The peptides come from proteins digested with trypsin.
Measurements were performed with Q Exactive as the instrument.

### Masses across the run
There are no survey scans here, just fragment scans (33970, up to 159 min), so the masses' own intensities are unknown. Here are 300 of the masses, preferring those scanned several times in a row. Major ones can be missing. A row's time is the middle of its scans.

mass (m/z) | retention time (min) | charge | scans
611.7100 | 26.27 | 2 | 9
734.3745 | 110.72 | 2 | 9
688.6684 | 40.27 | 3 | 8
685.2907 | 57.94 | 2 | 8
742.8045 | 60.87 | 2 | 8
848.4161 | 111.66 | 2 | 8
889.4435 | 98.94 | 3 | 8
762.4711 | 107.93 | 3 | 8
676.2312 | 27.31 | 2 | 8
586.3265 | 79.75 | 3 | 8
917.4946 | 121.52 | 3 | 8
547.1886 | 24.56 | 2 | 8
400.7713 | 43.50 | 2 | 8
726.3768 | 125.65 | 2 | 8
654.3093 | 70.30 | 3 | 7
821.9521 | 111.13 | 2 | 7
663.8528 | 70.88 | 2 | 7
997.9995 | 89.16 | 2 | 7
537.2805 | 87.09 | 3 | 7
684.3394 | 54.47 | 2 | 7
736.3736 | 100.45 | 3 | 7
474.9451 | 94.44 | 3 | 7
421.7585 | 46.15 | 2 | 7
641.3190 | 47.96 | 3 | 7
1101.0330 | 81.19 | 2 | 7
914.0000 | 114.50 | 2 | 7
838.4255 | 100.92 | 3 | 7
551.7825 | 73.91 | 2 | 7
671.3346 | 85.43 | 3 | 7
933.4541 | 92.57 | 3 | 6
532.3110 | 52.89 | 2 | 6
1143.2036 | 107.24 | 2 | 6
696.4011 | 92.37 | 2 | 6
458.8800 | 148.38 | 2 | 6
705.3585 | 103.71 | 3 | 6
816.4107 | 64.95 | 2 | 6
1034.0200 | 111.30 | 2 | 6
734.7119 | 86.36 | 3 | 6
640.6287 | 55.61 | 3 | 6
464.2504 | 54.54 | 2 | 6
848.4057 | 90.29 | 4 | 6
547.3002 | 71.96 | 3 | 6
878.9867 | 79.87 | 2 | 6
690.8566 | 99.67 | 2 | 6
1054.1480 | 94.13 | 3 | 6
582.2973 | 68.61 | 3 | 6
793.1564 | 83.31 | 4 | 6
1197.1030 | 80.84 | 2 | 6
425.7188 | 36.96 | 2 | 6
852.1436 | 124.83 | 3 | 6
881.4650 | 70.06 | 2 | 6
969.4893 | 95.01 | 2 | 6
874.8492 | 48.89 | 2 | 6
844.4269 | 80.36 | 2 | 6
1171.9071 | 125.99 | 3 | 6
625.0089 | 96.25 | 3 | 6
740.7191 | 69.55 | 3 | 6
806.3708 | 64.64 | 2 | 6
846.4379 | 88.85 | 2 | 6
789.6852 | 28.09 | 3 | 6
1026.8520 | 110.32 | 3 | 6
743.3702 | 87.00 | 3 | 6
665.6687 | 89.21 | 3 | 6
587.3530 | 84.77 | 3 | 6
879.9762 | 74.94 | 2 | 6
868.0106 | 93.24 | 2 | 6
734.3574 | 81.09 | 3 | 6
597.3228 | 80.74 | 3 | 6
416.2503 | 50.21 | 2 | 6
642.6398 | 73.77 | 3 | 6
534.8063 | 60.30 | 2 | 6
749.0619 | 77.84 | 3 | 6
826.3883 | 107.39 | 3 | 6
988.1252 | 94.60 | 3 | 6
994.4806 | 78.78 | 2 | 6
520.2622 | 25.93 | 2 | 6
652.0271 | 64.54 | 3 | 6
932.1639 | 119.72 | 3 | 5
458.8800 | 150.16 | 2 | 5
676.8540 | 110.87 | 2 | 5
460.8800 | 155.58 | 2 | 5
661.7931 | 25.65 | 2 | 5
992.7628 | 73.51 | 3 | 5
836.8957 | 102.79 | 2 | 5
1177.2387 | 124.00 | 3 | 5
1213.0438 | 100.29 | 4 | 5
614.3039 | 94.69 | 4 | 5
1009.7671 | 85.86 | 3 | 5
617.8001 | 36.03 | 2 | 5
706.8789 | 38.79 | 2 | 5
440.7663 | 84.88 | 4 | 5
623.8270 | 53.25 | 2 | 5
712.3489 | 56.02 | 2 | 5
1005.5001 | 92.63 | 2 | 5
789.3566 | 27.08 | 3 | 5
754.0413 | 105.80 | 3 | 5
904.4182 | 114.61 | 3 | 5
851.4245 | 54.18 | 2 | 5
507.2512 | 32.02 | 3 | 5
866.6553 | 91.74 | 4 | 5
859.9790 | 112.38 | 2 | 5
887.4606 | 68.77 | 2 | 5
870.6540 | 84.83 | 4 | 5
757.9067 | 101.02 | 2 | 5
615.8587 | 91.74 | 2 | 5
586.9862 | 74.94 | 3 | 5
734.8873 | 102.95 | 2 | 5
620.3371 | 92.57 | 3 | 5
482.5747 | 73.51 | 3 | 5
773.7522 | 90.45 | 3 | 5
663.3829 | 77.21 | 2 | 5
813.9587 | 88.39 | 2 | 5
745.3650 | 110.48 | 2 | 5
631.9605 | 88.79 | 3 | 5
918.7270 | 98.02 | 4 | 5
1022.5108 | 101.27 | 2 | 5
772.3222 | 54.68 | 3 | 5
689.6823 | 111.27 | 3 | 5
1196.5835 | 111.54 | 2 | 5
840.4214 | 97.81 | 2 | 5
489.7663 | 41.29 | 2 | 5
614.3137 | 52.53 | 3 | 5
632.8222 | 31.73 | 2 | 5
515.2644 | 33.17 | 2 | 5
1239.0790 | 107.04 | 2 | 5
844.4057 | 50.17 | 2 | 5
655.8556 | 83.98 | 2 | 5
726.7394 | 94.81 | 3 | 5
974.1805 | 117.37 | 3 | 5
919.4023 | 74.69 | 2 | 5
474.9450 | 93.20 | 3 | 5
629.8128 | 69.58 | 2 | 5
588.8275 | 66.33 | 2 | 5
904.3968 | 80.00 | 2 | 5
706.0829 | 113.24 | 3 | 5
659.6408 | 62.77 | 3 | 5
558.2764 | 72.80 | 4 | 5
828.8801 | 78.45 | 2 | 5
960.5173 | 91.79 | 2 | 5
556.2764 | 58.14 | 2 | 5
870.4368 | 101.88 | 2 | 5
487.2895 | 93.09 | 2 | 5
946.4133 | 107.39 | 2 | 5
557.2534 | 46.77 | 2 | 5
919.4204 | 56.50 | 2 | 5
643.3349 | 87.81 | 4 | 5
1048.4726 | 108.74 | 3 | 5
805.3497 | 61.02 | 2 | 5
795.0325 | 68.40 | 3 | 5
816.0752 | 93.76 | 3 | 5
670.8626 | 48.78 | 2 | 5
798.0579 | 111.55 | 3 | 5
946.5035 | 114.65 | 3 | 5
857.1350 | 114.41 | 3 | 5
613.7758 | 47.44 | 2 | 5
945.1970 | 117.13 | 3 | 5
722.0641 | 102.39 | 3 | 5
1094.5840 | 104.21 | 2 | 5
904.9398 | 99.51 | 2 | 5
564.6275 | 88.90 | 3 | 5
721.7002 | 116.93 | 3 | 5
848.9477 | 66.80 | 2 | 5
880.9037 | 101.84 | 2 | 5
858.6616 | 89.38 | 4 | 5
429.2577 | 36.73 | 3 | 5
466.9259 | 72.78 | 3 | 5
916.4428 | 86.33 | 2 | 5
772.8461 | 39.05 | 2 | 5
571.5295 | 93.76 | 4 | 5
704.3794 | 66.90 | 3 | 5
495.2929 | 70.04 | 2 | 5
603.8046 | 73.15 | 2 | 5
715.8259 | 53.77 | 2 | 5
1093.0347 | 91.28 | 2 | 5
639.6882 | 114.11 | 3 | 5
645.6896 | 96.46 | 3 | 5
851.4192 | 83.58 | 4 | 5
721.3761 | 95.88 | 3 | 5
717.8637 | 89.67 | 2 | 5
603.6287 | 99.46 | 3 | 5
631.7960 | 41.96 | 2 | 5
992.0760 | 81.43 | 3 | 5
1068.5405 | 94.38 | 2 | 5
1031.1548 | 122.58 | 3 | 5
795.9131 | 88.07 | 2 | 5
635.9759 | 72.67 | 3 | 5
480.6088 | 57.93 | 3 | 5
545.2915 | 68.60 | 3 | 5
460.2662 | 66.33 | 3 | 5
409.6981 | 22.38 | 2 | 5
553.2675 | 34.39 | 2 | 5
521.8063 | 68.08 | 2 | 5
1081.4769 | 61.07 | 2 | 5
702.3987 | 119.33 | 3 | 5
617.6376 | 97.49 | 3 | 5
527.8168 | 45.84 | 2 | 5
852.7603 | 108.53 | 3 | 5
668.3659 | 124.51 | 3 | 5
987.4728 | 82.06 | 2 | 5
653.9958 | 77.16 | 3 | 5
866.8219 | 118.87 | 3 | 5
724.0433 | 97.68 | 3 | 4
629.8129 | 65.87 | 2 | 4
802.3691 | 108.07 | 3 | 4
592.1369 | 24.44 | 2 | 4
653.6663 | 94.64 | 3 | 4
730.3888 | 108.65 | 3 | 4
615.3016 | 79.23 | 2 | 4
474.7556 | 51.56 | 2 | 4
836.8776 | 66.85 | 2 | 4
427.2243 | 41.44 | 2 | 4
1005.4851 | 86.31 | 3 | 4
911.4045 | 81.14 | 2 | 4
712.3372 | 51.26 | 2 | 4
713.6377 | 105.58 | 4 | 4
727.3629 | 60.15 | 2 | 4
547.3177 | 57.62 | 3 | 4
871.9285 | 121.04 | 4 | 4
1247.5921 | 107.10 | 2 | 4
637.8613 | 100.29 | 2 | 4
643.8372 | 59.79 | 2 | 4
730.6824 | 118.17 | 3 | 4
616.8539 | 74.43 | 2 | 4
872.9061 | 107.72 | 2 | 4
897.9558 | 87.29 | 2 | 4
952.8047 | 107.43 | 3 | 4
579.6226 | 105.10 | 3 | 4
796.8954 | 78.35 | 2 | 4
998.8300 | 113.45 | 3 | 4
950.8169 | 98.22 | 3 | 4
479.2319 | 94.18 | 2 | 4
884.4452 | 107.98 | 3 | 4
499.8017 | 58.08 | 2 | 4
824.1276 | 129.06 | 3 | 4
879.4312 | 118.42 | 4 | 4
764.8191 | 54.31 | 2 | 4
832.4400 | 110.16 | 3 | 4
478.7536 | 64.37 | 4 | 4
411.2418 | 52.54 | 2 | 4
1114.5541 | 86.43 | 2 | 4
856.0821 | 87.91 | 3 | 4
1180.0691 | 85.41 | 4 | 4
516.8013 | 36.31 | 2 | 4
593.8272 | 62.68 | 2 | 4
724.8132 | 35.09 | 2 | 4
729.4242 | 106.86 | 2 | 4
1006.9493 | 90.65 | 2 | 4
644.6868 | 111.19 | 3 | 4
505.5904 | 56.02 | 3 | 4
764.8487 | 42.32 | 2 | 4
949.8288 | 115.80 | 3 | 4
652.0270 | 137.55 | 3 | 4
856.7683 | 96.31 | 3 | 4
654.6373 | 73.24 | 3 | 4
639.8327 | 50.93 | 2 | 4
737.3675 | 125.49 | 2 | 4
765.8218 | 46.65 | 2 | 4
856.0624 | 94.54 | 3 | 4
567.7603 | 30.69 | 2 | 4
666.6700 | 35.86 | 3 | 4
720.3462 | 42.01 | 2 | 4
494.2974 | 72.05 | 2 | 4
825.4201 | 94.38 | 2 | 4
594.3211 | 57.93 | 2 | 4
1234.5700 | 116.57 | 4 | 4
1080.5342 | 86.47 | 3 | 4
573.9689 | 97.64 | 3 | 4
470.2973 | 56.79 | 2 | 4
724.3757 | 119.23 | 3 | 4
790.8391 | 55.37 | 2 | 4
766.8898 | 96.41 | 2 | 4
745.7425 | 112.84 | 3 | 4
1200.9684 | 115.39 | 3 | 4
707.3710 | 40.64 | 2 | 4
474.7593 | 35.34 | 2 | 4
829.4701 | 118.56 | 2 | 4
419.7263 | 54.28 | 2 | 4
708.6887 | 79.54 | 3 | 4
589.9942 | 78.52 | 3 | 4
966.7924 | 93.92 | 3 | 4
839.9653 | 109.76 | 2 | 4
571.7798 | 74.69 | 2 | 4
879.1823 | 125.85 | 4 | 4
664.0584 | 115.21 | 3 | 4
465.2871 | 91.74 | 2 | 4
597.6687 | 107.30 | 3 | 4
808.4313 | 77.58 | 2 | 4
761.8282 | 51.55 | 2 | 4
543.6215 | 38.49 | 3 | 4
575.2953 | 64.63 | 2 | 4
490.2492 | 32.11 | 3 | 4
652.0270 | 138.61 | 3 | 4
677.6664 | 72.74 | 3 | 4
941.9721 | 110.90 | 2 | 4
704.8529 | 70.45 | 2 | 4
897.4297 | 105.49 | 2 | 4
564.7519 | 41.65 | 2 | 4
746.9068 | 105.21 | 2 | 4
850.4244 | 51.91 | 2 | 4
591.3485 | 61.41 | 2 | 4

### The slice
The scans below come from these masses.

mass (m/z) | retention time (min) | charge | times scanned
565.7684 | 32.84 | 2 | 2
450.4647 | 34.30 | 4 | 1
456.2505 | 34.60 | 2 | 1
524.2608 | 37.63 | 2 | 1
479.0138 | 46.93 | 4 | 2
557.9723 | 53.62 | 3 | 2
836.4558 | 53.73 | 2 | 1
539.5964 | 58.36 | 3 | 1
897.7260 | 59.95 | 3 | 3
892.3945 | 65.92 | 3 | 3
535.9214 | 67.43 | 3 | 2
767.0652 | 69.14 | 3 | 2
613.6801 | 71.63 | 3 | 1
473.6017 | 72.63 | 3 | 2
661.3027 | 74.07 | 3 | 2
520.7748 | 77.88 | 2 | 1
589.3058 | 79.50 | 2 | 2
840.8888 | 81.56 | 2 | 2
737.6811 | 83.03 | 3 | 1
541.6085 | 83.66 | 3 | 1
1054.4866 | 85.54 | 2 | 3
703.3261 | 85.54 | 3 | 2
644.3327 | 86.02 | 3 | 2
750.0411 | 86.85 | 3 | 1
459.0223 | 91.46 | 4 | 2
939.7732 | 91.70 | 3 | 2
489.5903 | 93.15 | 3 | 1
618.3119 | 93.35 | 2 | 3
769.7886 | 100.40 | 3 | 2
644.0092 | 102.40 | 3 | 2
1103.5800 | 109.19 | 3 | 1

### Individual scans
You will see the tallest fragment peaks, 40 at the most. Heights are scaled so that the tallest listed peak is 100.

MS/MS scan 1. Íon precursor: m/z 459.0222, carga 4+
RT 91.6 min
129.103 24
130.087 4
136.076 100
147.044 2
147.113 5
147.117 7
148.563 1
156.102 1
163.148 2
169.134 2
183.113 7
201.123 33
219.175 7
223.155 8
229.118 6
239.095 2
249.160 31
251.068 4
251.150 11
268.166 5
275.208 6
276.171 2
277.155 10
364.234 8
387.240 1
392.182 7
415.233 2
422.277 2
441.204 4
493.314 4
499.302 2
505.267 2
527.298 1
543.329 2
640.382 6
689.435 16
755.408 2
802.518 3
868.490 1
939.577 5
Fragment matches:
136.08,Y immonium
201.12,LD-28 internal
249.16,a2
129.10,y1-18
689.44,y6
251.15,IH internal
277.16,b2
364.23,LIH internal
223.16,IH-28 internal
392.18,b3
229.12,LD internal
275.21,y2
147.11,y1
939.58,y8
268.17,PVA internal
130.09,y1-17
493.31,y4
802.52,y7
276.17,FK internal
543.33,PVAFK internal
505.27,b4
415.23,PVAF internal
422.28,y3
527.30,YLIH internal
Candidate: YLDLYLIHIPVAFKK, high

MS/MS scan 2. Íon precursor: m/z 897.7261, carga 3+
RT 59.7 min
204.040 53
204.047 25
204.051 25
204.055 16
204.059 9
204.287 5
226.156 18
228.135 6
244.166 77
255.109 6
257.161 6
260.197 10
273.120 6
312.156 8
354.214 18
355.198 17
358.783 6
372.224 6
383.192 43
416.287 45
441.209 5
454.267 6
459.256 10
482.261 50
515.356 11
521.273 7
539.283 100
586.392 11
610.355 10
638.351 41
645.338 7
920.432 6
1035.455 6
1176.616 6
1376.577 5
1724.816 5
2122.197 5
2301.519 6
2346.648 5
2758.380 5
Fragment matches:
244.17,y2
226.16,y2-18
354.21,y3-18
355.20,y3-17
459.26,y4
645.34,y5
372.22,y3
1035.46,y8
920.43,y7
228.14,b3
Candidate: GIGGTGNVLMHEC(cam)GGTDDQM(ox)WSQPK, fairly high

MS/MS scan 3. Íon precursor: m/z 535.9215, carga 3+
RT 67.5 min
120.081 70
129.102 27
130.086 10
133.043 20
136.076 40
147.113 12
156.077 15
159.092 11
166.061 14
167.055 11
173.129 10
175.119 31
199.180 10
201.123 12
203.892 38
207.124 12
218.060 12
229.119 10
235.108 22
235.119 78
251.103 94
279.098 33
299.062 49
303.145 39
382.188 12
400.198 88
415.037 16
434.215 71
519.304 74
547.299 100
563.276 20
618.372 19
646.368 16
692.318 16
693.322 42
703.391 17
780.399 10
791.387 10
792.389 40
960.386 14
Fragment matches:
547.30,b4
400.20,y3
519.30,a4
434.22,b3
120.08,F immonium
136.08,Y immonium
303.15,y2
133.04,C(cam) immonium
618.37,a5
703.39,b6
646.37,b5
960.39,y8
382.19,y3-18
Candidate: RYNIVGC(cam)EDVPHF, high

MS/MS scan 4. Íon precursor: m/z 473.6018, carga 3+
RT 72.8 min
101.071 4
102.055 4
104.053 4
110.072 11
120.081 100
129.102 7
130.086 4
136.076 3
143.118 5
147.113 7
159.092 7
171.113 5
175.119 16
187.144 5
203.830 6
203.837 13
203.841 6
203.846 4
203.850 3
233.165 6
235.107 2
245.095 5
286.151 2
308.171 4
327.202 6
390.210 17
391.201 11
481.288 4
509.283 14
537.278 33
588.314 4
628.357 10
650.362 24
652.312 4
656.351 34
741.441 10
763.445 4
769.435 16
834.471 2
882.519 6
Fragment matches:
120.08,F immonium
656.35,b6
537.28,y4
650.36,y5
390.21,y3
175.12,y1
769.44,b7
509.28,b5
741.44,a7
628.36,a6
882.52,b8
481.29,a5
101.07,Q immonium
763.45,y6
235.11,FS internal
286.15,y2-17
Candidate: RPPSAFILFSQR, high

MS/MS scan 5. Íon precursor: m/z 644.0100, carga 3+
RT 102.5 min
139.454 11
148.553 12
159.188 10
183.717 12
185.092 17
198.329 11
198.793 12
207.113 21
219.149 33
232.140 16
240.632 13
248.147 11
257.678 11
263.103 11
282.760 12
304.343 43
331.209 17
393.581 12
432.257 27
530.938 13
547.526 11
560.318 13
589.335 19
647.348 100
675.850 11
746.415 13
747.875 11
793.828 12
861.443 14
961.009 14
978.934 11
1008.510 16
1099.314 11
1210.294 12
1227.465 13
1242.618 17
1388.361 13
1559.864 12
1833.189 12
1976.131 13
Fragment matches:
647.35,y6
219.15,a2
432.26,y4
589.34,b5
331.21,y3
1242.62,y11
232.14,y2
1008.51,y9
861.44,y8
746.42,y7
560.32,y5
263.10,FD internal
Candidate: FVQTLVSFFDVSQTVGR, high

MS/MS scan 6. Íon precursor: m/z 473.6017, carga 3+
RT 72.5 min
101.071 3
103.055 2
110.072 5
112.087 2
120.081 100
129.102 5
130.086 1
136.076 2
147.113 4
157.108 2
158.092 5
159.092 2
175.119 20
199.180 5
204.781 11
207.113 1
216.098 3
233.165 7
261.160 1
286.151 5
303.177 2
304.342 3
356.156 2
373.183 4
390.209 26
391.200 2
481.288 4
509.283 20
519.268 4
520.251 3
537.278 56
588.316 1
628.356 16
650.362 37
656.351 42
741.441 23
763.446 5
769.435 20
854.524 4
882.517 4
Same precursor as scan 4 and at about the same time. Shared peaks include that scan's b6, b7, b8, y1, y3, y4, y5 and y6.
Fragment matches:
120.08,F immonium
537.28,y4
656.35,b6
650.36,y5
390.21,y3
741.44,a7
175.12,y1
769.44,b7
509.28,b5
628.36,a6
233.17,FI-28 internal
763.45,y6
286.15,y2-17
158.09,y1-17
854.52,a8
882.52,b8
373.18,y3-17
519.27,y4-18
481.29,a5
520.25,y4-17
216.10,SQ internal
101.07,Q immonium
157.11,y1-18
112.09,R-17 immonium
303.18,y2
261.16,FI internal
Candidate: RPPSAFILFSQR, high

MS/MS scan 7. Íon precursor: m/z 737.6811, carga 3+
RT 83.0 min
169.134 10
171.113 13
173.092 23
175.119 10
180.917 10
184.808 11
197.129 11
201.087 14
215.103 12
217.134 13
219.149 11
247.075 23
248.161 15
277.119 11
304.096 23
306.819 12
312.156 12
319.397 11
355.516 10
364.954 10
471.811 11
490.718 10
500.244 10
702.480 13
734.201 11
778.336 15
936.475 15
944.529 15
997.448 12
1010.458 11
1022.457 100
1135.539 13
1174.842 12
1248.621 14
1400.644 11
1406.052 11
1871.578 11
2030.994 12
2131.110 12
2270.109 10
Fragment matches:
1022.46,y8
173.09,y3-18^2+
304.10,b3
247.08,b2
778.34,y6
248.16,y2
1248.62,y10
1135.54,y9
500.24,y4
Candidate: MDGVDTSSGILLPFYDHDTK, fairly high

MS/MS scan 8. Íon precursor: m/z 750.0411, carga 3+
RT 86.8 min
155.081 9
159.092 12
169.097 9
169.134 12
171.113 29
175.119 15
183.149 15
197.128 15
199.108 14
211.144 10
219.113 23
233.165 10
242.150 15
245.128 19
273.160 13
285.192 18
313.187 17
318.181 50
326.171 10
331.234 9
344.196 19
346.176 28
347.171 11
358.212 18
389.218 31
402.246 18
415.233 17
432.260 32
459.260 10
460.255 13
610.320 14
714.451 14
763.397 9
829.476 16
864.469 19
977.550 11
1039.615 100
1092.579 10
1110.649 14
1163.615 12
Fragment matches:
318.18,a3
171.11,a2
346.18,b3
864.47,y7
358.21,PFL internal
402.25,y3
175.12,y1
199.11,b2
1163.62,y10
977.55,y8
1092.58,y9
459.26,b4
Candidate: TPFLMSGTSYADLLPHDVQR, fairly high

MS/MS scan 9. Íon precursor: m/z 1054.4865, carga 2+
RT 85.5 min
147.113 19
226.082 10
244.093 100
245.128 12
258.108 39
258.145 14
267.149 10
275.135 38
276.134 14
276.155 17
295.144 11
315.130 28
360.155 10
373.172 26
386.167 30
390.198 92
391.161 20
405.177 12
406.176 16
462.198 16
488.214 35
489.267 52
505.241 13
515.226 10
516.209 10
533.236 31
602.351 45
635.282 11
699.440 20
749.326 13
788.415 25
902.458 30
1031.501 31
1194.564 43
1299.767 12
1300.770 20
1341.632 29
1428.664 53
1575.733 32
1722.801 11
Fragment matches:
244.09,DQ internal
390.20,y3
1428.66,y12
489.27,y4
602.35,y5
1194.56,y10
258.11,b3
1575.73,y13
533.24,b5
1031.50,y9
386.17,b4
902.46,y8
1341.63,y11
315.13,ADQ internal
373.17,y3-17
788.42,y7
391.16,DQF internal
147.11,y1
276.16,y2
462.20,ADQF internal
258.15,y2-18
276.13,QF internal
749.33,b7-18
505.24,a5
1722.80,y14
295.14,FF internal
515.23,b5-18
267.15,FF-28 internal
516.21,b5-17
Candidate: AADQFFSFYENGELVNEK, high

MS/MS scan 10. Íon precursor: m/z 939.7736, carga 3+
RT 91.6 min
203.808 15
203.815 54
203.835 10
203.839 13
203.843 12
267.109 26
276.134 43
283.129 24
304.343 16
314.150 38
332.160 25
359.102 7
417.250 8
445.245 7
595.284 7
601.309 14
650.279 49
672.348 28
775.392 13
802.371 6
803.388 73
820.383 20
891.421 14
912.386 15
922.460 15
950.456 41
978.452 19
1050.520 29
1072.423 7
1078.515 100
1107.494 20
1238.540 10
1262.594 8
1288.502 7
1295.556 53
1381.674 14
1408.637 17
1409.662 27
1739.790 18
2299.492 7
Fragment matches:
1078.52,b9
803.39,b7
1295.56,y12
650.28,y5
276.13,FQ internal
950.46,b8
314.15,PSF-18 internal
1050.52,a9
672.35,b6
1409.66,b12
267.11,HE internal
332.16,PSF internal
283.13,y2
820.38,y7
1107.49,y10
978.45,y9
1739.79,y16
1408.64,y13
922.46,a8
891.42,y8
1381.67,a12
601.31,b5
775.39,a7
1238.54,y11
1262.59,b11
445.25,PSFL internal
802.37,y7-18
Candidate: FRAPEAMFQPSFLGMESAGIHETTY, high

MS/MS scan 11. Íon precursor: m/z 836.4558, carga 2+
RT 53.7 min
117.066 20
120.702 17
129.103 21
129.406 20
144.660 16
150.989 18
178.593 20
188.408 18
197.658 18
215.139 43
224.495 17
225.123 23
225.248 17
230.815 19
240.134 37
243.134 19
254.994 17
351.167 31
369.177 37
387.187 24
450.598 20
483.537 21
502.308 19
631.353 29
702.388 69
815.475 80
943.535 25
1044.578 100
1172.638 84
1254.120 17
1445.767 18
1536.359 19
Fragment matches:
1044.58,y9
1172.64,y10
815.48,y7
702.39,y6
215.14,a2
369.18,b4-18
631.35,y5
943.54,y8
387.19,b4
225.12,b2-18
129.10,y1-18
243.13,b2
502.31,y4
Candidate: EIGSLQTQLAEAQRK, high

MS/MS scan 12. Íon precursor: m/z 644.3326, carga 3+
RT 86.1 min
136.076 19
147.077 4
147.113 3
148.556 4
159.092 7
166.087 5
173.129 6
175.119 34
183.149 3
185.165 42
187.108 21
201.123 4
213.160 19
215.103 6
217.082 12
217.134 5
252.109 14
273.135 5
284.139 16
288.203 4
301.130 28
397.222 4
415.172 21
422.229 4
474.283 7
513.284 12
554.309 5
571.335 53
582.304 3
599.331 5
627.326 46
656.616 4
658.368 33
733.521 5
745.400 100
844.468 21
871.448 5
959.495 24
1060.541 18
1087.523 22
Fragment matches:
745.40,y6
571.34,y4
627.33,b5
185.17,a2
175.12,y1
658.37,y5
301.13,YH internal
959.50,y8
1087.52,b9
844.47,y7
187.11,VS internal
415.17,YHN internal
136.08,Y immonium
213.16,b2
1060.54,y9
284.14,PW internal
252.11,HN internal
513.28,b4
217.08,TD internal
474.28,y3
159.09,W immonium
215.10,DV internal
554.31,y4-17
871.45,b7
599.33,a5
273.14,YH-28 internal
288.20,y2
397.22,PWL internal
Candidate: VLYHNPFTDVSSPWLR, high

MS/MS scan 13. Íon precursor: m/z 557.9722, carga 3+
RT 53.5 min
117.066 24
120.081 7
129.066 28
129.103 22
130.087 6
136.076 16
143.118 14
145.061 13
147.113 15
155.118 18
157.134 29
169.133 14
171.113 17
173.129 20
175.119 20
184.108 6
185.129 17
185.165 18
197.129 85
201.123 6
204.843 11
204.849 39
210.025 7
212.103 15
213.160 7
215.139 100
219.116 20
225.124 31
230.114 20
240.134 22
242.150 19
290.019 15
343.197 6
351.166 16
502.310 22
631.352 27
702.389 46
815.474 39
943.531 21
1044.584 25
The same neutral mass as scan 11, in a different charge state and at about the same time. Recurring here: that scan's y4, y5, y6, y7, y8 and y9.
Fragment matches:
215.14,a2
702.39,y6
815.47,y7
225.12,b2-18
631.35,y5
1044.58,y9
129.10,y1-18
502.31,y4
943.53,y8
147.11,y1
130.09,y1-17
343.20,LQT internal
Candidate: EIGSLQTQLAEAQRK, high

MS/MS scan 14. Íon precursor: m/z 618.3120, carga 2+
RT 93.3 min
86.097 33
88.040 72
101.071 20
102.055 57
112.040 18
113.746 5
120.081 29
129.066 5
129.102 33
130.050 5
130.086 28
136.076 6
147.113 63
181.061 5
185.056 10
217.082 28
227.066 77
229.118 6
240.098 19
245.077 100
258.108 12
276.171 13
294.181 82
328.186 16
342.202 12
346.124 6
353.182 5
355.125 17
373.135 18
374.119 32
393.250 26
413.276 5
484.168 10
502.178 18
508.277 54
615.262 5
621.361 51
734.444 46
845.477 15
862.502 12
Fragment matches:
245.08,b2
294.18,y2
227.07,b2-18
88.04,D immonium
147.11,y1
102.06,a1
508.28,y4
621.36,y5
734.44,y6
129.10,y1-18
86.10,L/I immonium
374.12,b3
120.08,F immonium
217.08,a2
130.09,y1-17
393.25,y3
101.07,Q immonium
240.10,EQ-18 internal
502.18,b4
373.14,DEQ internal
355.13,DEQ-18 internal
328.19,LDV internal
845.48,y7-17
276.17,y2-18
258.11,EQ internal
862.50,y7
342.20,LLD internal
484.17,b4-18
346.12,a3
229.12,LD internal
130.05,b1
615.26,b5
Candidate: (ac)-SDEQLLDVFK, high

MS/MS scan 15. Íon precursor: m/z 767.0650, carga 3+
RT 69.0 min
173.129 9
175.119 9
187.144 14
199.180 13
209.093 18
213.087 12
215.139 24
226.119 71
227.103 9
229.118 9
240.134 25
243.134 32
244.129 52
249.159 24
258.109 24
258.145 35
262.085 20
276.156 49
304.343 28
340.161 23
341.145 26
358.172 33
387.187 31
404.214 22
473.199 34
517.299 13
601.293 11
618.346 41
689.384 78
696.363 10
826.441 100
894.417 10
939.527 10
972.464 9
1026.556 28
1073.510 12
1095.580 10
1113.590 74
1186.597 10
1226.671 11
Fragment matches:
826.44,y7
689.38,y6
1113.59,y10
226.12,b2-18
244.13,b2
276.16,y2
618.35,y5
258.15,y2-18
473.20,b4
358.17,b3
243.13,LE internal
387.19,y3-17
1026.56,y9
341.15,b3-17
258.11,QE internal
215.14,TI internal
340.16,b3-18
404.21,y3
187.14,TI-28 internal
517.30,y4
1073.51,b9
601.29,b5
1226.67,y11
1186.60,b10
939.53,y8
1095.58,y10-18
696.36,b6-18
972.46,b8
227.10,b2-17
Candidate: DKNDKLEETISSLHATIQEK, medium

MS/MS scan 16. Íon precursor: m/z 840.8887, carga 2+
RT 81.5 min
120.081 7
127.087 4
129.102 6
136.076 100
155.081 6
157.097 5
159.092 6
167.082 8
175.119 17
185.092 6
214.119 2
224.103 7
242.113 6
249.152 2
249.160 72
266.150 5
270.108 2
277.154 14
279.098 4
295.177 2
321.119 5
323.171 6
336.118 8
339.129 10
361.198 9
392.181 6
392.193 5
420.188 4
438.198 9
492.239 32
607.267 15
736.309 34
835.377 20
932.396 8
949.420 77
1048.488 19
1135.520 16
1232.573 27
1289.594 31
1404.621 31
Fragment matches:
136.08,Y immonium
949.42,y7
249.16,a2
736.31,y5
492.24,y3
1404.62,y12
1289.59,y11
1232.57,y10
835.38,y6
1048.49,y8
175.12,y1
607.27,y4
277.15,b2
361.20,y2
932.40,y7-17
336.12,YDG internal
185.09,P(ox)A internal
159.09,W immonium
392.18,b3
242.11,GP(ox)A internal
157.10,P(ox)A-28 internal
279.10,YD internal
214.12,VN internal
Candidate: LYDGP(ox)AVNVEDMWR, high

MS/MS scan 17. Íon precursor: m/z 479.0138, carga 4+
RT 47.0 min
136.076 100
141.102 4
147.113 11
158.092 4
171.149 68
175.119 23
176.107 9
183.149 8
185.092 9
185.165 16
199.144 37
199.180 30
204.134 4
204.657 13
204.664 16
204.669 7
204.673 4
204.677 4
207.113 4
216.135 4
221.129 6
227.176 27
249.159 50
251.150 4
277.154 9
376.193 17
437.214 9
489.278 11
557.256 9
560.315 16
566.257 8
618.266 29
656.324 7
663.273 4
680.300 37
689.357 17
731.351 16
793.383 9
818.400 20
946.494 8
Fragment matches:
171.15,a2
199.14,b2
175.12,y1
818.40,y7
689.36,y6
376.19,y3
560.32,y5
489.28,y4
557.26,PSKED internal
946.49,y8
656.32,PSKEDV internal
158.09,y1-17
Candidate: VVLPSKEDVKEEAINSR, high

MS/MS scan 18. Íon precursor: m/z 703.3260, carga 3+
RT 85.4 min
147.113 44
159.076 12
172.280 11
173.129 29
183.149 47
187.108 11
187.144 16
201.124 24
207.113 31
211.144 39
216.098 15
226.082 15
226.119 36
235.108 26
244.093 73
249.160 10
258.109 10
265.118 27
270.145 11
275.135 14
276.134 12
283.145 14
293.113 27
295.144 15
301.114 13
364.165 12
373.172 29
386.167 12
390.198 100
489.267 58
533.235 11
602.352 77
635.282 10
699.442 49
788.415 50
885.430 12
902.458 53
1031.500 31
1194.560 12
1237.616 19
The same neutral mass as scan 9, at another charge and at about the same time. Recurring here: scan 9's y1, y3, y4, y5, y7, y8, y9 and y10.
Fragment matches:
390.20,y3
602.35,y5
244.09,DQ internal
489.27,y4
902.46,y8
788.42,y7
147.11,y1
207.11,FS-28 internal
1031.50,y9
373.17,y3-17
265.12,YE-28 internal
293.11,YE internal
235.11,FS internal
295.14,FF internal
216.10,DQ-28 internal
301.11,ENG internal
1194.56,y10
885.43,y8-17
386.17,b4
276.13,QF internal
533.24,b5
258.11,b3
Candidate: AADQFFSFYENGELVNEK, high

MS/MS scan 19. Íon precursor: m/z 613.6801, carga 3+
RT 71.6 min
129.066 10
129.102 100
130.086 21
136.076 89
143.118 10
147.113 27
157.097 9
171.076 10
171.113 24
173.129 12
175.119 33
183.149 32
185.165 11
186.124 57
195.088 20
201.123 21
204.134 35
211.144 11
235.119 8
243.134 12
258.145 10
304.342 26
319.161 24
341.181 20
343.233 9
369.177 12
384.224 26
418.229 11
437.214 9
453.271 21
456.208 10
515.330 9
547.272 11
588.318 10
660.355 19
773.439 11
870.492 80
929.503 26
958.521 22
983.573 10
Fragment matches:
129.10,y1-18
870.49,y8
186.12,y2-18
204.13,y2
147.11,y1
384.22,PTGK internal
319.16,y3
130.09,y1-17
453.27,PLLE internal
660.36,y6
369.18,b4-17
418.23,y4
773.44,y7
547.27,y5
456.21,b5-17
983.57,y9
258.15,SGL internal
Candidate: QSGLSPTGKLPLLEVDGK, high

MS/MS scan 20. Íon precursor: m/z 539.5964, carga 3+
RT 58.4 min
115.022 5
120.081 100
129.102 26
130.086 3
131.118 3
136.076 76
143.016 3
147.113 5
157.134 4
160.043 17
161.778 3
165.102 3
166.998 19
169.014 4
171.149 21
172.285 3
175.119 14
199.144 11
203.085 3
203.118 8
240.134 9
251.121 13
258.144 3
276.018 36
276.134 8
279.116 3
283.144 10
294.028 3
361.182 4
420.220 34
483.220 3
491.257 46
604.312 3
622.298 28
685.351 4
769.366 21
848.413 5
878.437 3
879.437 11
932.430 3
Fragment matches:
120.08,F immonium
136.08,Y immonium
491.26,y5
420.22,y4
622.30,y6
769.37,y7
175.12,y1
251.12,b4^2+
240.13,b2-18
848.41,b7
685.35,b6
483.22,b4-18
932.43,y8
279.12,FM internal
258.14,b2
203.09,MA internal
Candidate: EKQDAIYFMAGTSR, high

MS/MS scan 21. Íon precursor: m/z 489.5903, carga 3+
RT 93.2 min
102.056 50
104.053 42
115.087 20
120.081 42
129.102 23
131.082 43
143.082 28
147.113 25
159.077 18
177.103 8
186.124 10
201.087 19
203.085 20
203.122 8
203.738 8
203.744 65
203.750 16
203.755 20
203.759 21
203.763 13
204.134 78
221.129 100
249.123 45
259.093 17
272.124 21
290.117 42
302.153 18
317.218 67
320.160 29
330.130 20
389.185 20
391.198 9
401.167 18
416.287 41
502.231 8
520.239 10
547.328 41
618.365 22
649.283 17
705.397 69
Fragment matches:
221.13,a2
204.13,y2
705.40,y7
317.22,y3
102.06,E immonium
249.12,b2
131.08,SA-28 internal
104.05,M immonium
290.12,SAM internal
120.08,F immonium
416.29,y4
547.33,y5
320.16,b3
143.08,AA internal
147.11,y1
129.10,y1-18
618.37,y6
272.12,AAE internal
203.09,AM internal
389.19,SAMV internal
115.09,AA-28 internal
330.13,AEE internal
201.09,AE internal
302.15,b3-18
159.08,SA internal
401.17,AAEE internal
259.09,EE internal
649.28,b6
186.12,y2-18
520.24,b5
391.20,b4
502.23,b5-18
Candidate: TFAAEEISAMVLGK, high

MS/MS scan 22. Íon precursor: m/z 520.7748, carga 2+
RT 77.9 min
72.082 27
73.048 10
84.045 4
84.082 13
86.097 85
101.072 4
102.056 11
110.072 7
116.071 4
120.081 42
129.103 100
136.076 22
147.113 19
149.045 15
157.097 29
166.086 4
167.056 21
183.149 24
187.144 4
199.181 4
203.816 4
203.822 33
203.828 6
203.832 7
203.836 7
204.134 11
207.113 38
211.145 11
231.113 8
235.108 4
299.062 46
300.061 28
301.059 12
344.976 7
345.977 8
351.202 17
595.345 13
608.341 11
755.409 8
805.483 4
Fragment matches:
129.10,a2
86.10,L/I immonium
120.08,F immonium
157.10,b2
72.08,V immonium
147.11,y1
351.20,y3
84.08,K-17 immonium
204.13,y2
102.06,E immonium
608.34,y6
755.41,y7
84.05,E-18 immonium
Candidate: GVEFGSLFGK, high

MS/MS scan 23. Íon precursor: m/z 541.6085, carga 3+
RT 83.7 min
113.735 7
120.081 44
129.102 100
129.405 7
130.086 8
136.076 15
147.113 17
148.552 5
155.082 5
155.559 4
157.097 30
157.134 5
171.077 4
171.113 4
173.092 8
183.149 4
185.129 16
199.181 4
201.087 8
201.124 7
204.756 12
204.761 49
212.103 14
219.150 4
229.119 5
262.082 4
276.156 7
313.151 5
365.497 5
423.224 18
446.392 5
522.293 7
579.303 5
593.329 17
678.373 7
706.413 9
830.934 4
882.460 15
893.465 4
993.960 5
Fragment matches:
129.10,a2
120.08,F immonium
157.10,b2
423.22,y3
147.11,y1
593.33,y5
185.13,LA internal
212.10,PN internal
706.41,y6
130.09,y1-17
522.29,y4
276.16,y2
157.13,LA-28 internal
313.15,PNT internal
171.11,AV internal
Candidate: GVDPNTTTMLAVFEK, high

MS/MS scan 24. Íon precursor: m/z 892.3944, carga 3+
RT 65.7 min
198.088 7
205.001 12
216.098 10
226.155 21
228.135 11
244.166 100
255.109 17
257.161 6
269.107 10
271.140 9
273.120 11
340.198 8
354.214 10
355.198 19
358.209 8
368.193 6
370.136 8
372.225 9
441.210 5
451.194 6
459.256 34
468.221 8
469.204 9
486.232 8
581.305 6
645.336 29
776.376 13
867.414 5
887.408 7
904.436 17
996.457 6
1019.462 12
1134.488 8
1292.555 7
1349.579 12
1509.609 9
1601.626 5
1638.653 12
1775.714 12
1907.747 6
Against scan 2, this peptide measures about 16.00 Da lighter. Shared peaks include scan 2's b3, y2, y3, y4 and y5. Shifted by that mass: that scan's y7 to 904.44, y8 to 1019.46.
Fragment matches:
244.17,y2
459.26,y4
645.34,y5
226.16,y2-18
355.20,y3-17
904.44,y7
255.11,TGN-18 internal
776.38,y6
1019.46,y8
1349.58,y12
1638.65,y14
1775.71,y15
273.12,TGN internal
228.14,b3
354.21,y3-18
269.11,MH internal
216.10,SQ internal
1509.61,y13
271.14,GNV internal
372.23,y3
1134.49,y9
198.09,SQ-18 internal
887.41,y7-17
1292.56,y11
368.19,b5-18
Candidate: GIGGTGNVLMHEC(cam)GGTDDQMWSQPK, high

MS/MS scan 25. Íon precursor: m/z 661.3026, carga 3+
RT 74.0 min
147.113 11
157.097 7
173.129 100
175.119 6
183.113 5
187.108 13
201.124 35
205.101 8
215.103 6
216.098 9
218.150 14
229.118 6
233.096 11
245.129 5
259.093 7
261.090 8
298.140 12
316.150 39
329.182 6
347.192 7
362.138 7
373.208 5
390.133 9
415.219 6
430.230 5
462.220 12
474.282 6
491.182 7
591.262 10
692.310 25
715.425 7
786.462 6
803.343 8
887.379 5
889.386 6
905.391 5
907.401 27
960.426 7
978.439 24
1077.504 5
Fragment matches:
201.12,y2-17
218.15,y2
462.22,y4
147.11,y1
347.19,y3
329.18,y3-18
Candidate: MPTIC(cam)ATAGC(cam)SNQKDEAK, very low

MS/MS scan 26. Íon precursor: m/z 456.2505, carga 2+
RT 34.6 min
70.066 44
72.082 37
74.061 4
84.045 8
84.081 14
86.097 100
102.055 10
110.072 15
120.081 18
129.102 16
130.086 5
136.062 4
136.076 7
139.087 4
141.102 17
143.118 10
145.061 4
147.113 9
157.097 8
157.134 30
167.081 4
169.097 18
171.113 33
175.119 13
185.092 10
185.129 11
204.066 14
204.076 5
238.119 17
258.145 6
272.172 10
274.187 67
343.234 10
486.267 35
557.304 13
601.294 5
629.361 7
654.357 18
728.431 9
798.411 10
Fragment matches:
86.10,L/I immonium
274.19,y2
70.07,P immonium
72.08,V immonium
486.27,y4
171.11,b2
169.10,PA internal
654.36,y6
141.10,PA-28 internal
557.30,y5
175.12,y1
185.09,SP internal
798.41,y8
143.12,a2
157.10,SP-28 internal
258.15,b3
167.08,SP-18 internal
145.06,GS internal
Candidate: LGSPAPDVR, high

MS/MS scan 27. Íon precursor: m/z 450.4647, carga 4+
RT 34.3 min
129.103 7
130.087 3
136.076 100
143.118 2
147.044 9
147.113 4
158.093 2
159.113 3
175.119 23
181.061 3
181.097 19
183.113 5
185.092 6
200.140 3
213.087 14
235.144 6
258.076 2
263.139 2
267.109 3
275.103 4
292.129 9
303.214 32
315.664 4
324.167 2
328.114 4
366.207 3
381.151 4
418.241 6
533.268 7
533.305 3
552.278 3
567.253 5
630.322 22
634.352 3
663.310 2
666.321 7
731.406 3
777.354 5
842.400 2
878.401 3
Fragment matches:
136.08,Y immonium
303.21,y2
175.12,y1
630.32,y5
213.09,PD internal
292.13,b2
533.27,y4
418.24,y3
185.09,PD-28 internal
328.11,DPD internal
315.66,y5^2+
275.10,b2-17
381.15,HEN internal
267.11,HE internal
324.17,SVH internal
842.40,y7
158.09,y1-17
Candidate: YQVSVHENPDPDDKR, high

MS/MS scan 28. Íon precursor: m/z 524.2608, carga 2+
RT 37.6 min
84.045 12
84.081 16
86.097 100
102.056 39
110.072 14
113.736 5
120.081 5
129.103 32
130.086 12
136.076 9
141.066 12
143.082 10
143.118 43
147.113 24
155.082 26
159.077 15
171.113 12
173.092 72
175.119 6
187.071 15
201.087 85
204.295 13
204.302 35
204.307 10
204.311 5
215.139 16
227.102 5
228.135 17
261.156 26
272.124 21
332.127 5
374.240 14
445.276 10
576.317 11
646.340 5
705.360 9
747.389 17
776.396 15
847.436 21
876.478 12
Fragment matches:
86.10,L/I immonium
201.09,b2
173.09,a2
102.06,E immonium
129.10,y1-18
261.16,y2
147.11,y1
272.12,b3
847.44,y8
228.14,LN internal
84.08,K-17 immonium
776.40,y7
374.24,y3
84.05,E-18 immonium
130.09,y1-17
576.32,y5
445.28,y4
143.08,AA internal
705.36,y6
332.13,AEM internal
Candidate: AEAAEMALNK, high

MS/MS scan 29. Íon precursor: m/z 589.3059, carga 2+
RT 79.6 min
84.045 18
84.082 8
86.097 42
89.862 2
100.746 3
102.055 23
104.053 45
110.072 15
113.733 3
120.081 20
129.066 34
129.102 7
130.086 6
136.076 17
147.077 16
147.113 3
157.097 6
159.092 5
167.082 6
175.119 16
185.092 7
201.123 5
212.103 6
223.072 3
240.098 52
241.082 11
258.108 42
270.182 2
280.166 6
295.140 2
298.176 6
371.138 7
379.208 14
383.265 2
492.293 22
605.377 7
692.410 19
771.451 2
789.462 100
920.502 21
Fragment matches:
789.46,y7
240.10,b2-18
104.05,M immonium
86.10,L/I immonium
258.11,b2
102.06,a1
492.29,y4
920.50,y8
120.08,F immonium
692.41,y6
84.05,E-18 immonium
175.12,y1
379.21,y3
241.08,b2-17
371.14,b3-18
185.09,PS internal
605.38,y5
280.17,PSI-18 internal
157.10,PS-28 internal
298.18,PSI internal
167.08,PS-18 internal
201.12,SI internal
771.45,y7-18
Candidate: EQMPSILGFR, high

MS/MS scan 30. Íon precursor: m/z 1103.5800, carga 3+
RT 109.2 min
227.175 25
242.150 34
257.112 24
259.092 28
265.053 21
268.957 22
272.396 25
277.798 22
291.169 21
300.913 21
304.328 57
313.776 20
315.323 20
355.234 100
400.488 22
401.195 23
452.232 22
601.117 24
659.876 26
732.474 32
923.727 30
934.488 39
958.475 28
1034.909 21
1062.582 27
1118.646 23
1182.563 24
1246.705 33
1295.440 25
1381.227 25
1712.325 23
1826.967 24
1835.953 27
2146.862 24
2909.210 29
Fragment matches:
355.23,b3
934.49,y8
1246.71,y11
1062.58,y9
227.18,b2
Candidate: ILQLEEEYIQNVC(cam)SDIIAIKPDVVFTEK at M+2, low

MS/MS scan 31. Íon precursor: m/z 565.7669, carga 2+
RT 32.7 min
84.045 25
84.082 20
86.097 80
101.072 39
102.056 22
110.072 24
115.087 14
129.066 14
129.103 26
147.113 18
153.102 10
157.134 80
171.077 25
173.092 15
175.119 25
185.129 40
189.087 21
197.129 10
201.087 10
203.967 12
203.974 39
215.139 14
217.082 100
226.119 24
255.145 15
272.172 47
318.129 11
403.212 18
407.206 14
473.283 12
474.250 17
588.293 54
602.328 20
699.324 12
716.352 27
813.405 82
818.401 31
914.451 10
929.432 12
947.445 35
Fragment matches:
217.08,b2
813.41,y7
588.29,y5
272.17,y2
101.07,Q immonium
716.35,y6
84.05,Q-17 immonium
175.12,y1
226.12,PQ internal
189.09,a2
403.21,y3
474.25,y4
255.15,y2-17
407.21,y7^2+
699.32,y6-17
318.13,b3
914.45,y8
Candidate: TDTPQNAMPR, high
Looks chimeric with: ALETDEAVQR (2+, m/z 566.29): b2 185.13, y4 473.28, y5 602.33, y7 818.40, y8 947.45

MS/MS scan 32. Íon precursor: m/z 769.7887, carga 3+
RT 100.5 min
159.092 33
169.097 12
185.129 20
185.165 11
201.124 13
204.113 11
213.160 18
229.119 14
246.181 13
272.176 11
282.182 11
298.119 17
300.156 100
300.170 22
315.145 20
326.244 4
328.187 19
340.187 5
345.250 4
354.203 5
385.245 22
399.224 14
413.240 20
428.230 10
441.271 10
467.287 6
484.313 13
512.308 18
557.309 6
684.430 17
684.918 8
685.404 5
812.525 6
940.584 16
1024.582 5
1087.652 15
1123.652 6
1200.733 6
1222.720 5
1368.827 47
Fragment matches:
300.16,b3
1368.83,y13
159.09,W immonium
300.17,LW internal
385.25,a4
413.24,b4
315.15,WQ internal
185.13,b2
328.19,DLV internal
213.16,LV internal
512.31,b5
684.43,y6
940.58,y9
1087.65,y10
229.12,DL internal
399.22,ADLV internal
246.18,y2
201.12,DL-28 internal
484.31,a5
169.10,PA internal
185.17,LV-28 internal
272.18,LW-28 internal
282.18,PAL internal
441.27,DLVL internal
428.23,LWQ internal
684.92,y13^2+
1200.73,y11
812.53,y7
557.31,PALFGA internal
340.19,PEI internal
345.25,y3
326.24,LVL internal
Candidate: LADLVLWQPALFGAKPEIVVK, high

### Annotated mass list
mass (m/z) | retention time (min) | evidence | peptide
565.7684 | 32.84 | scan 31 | TDTPQNAMPR
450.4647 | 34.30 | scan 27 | YQVSVHENPDPDDKR
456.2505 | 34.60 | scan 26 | LGSPAPDVR
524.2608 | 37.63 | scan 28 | AEAAEMALNK
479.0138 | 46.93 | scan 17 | VVLPSKEDVKEEAINSR
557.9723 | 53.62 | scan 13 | EIGSLQTQLAEAQRK
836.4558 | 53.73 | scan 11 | EIGSLQTQLAEAQRK
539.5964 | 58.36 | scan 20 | EKQDAIYFMAGTSR
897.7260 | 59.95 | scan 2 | GIGGTGNVLMHEC(cam)GGTDDQM(ox)WSQPK
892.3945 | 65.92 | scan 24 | GIGGTGNVLMHEC(cam)GGTDDQMWSQPK
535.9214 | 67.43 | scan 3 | RYNIVGC(cam)EDVPHF
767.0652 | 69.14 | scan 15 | DKNDKLEETISSLHATIQEK (uncertain)
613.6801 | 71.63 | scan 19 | QSGLSPTGKLPLLEVDGK
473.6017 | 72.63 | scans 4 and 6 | RPPSAFILFSQR
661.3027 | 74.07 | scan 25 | MPTIC(cam)ATAGC(cam)SNQKDEAK (only a guess)
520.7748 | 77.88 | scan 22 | GVEFGSLFGK
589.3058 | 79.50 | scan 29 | EQMPSILGFR
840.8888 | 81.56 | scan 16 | LYDGP(ox)AVNVEDMWR
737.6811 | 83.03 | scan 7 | MDGVDTSSGILLPFYDHDTK
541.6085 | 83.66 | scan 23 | GVDPNTTTMLAVFEK
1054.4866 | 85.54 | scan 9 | AADQFFSFYENGELVNEK
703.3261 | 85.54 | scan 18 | AADQFFSFYENGELVNEK
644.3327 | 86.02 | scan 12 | VLYHNPFTDVSSPWLR
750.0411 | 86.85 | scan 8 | TPFLMSGTSYADLLPHDVQR
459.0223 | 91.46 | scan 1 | YLDLYLIHIPVAFKK
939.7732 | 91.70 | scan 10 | FRAPEAMFQPSFLGMESAGIHETTY
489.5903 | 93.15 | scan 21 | TFAAEEISAMVLGK
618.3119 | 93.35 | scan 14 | (ac)-SDEQLLDVFK
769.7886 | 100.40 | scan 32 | LADLVLWQPALFGAKPEIVVK
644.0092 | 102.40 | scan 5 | FVQTLVSFFDVSQTVGR
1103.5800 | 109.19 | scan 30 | ILQLEEEYIQNVC(cam)SDIIAIKPDVVFTEK at M+2 (uncertain)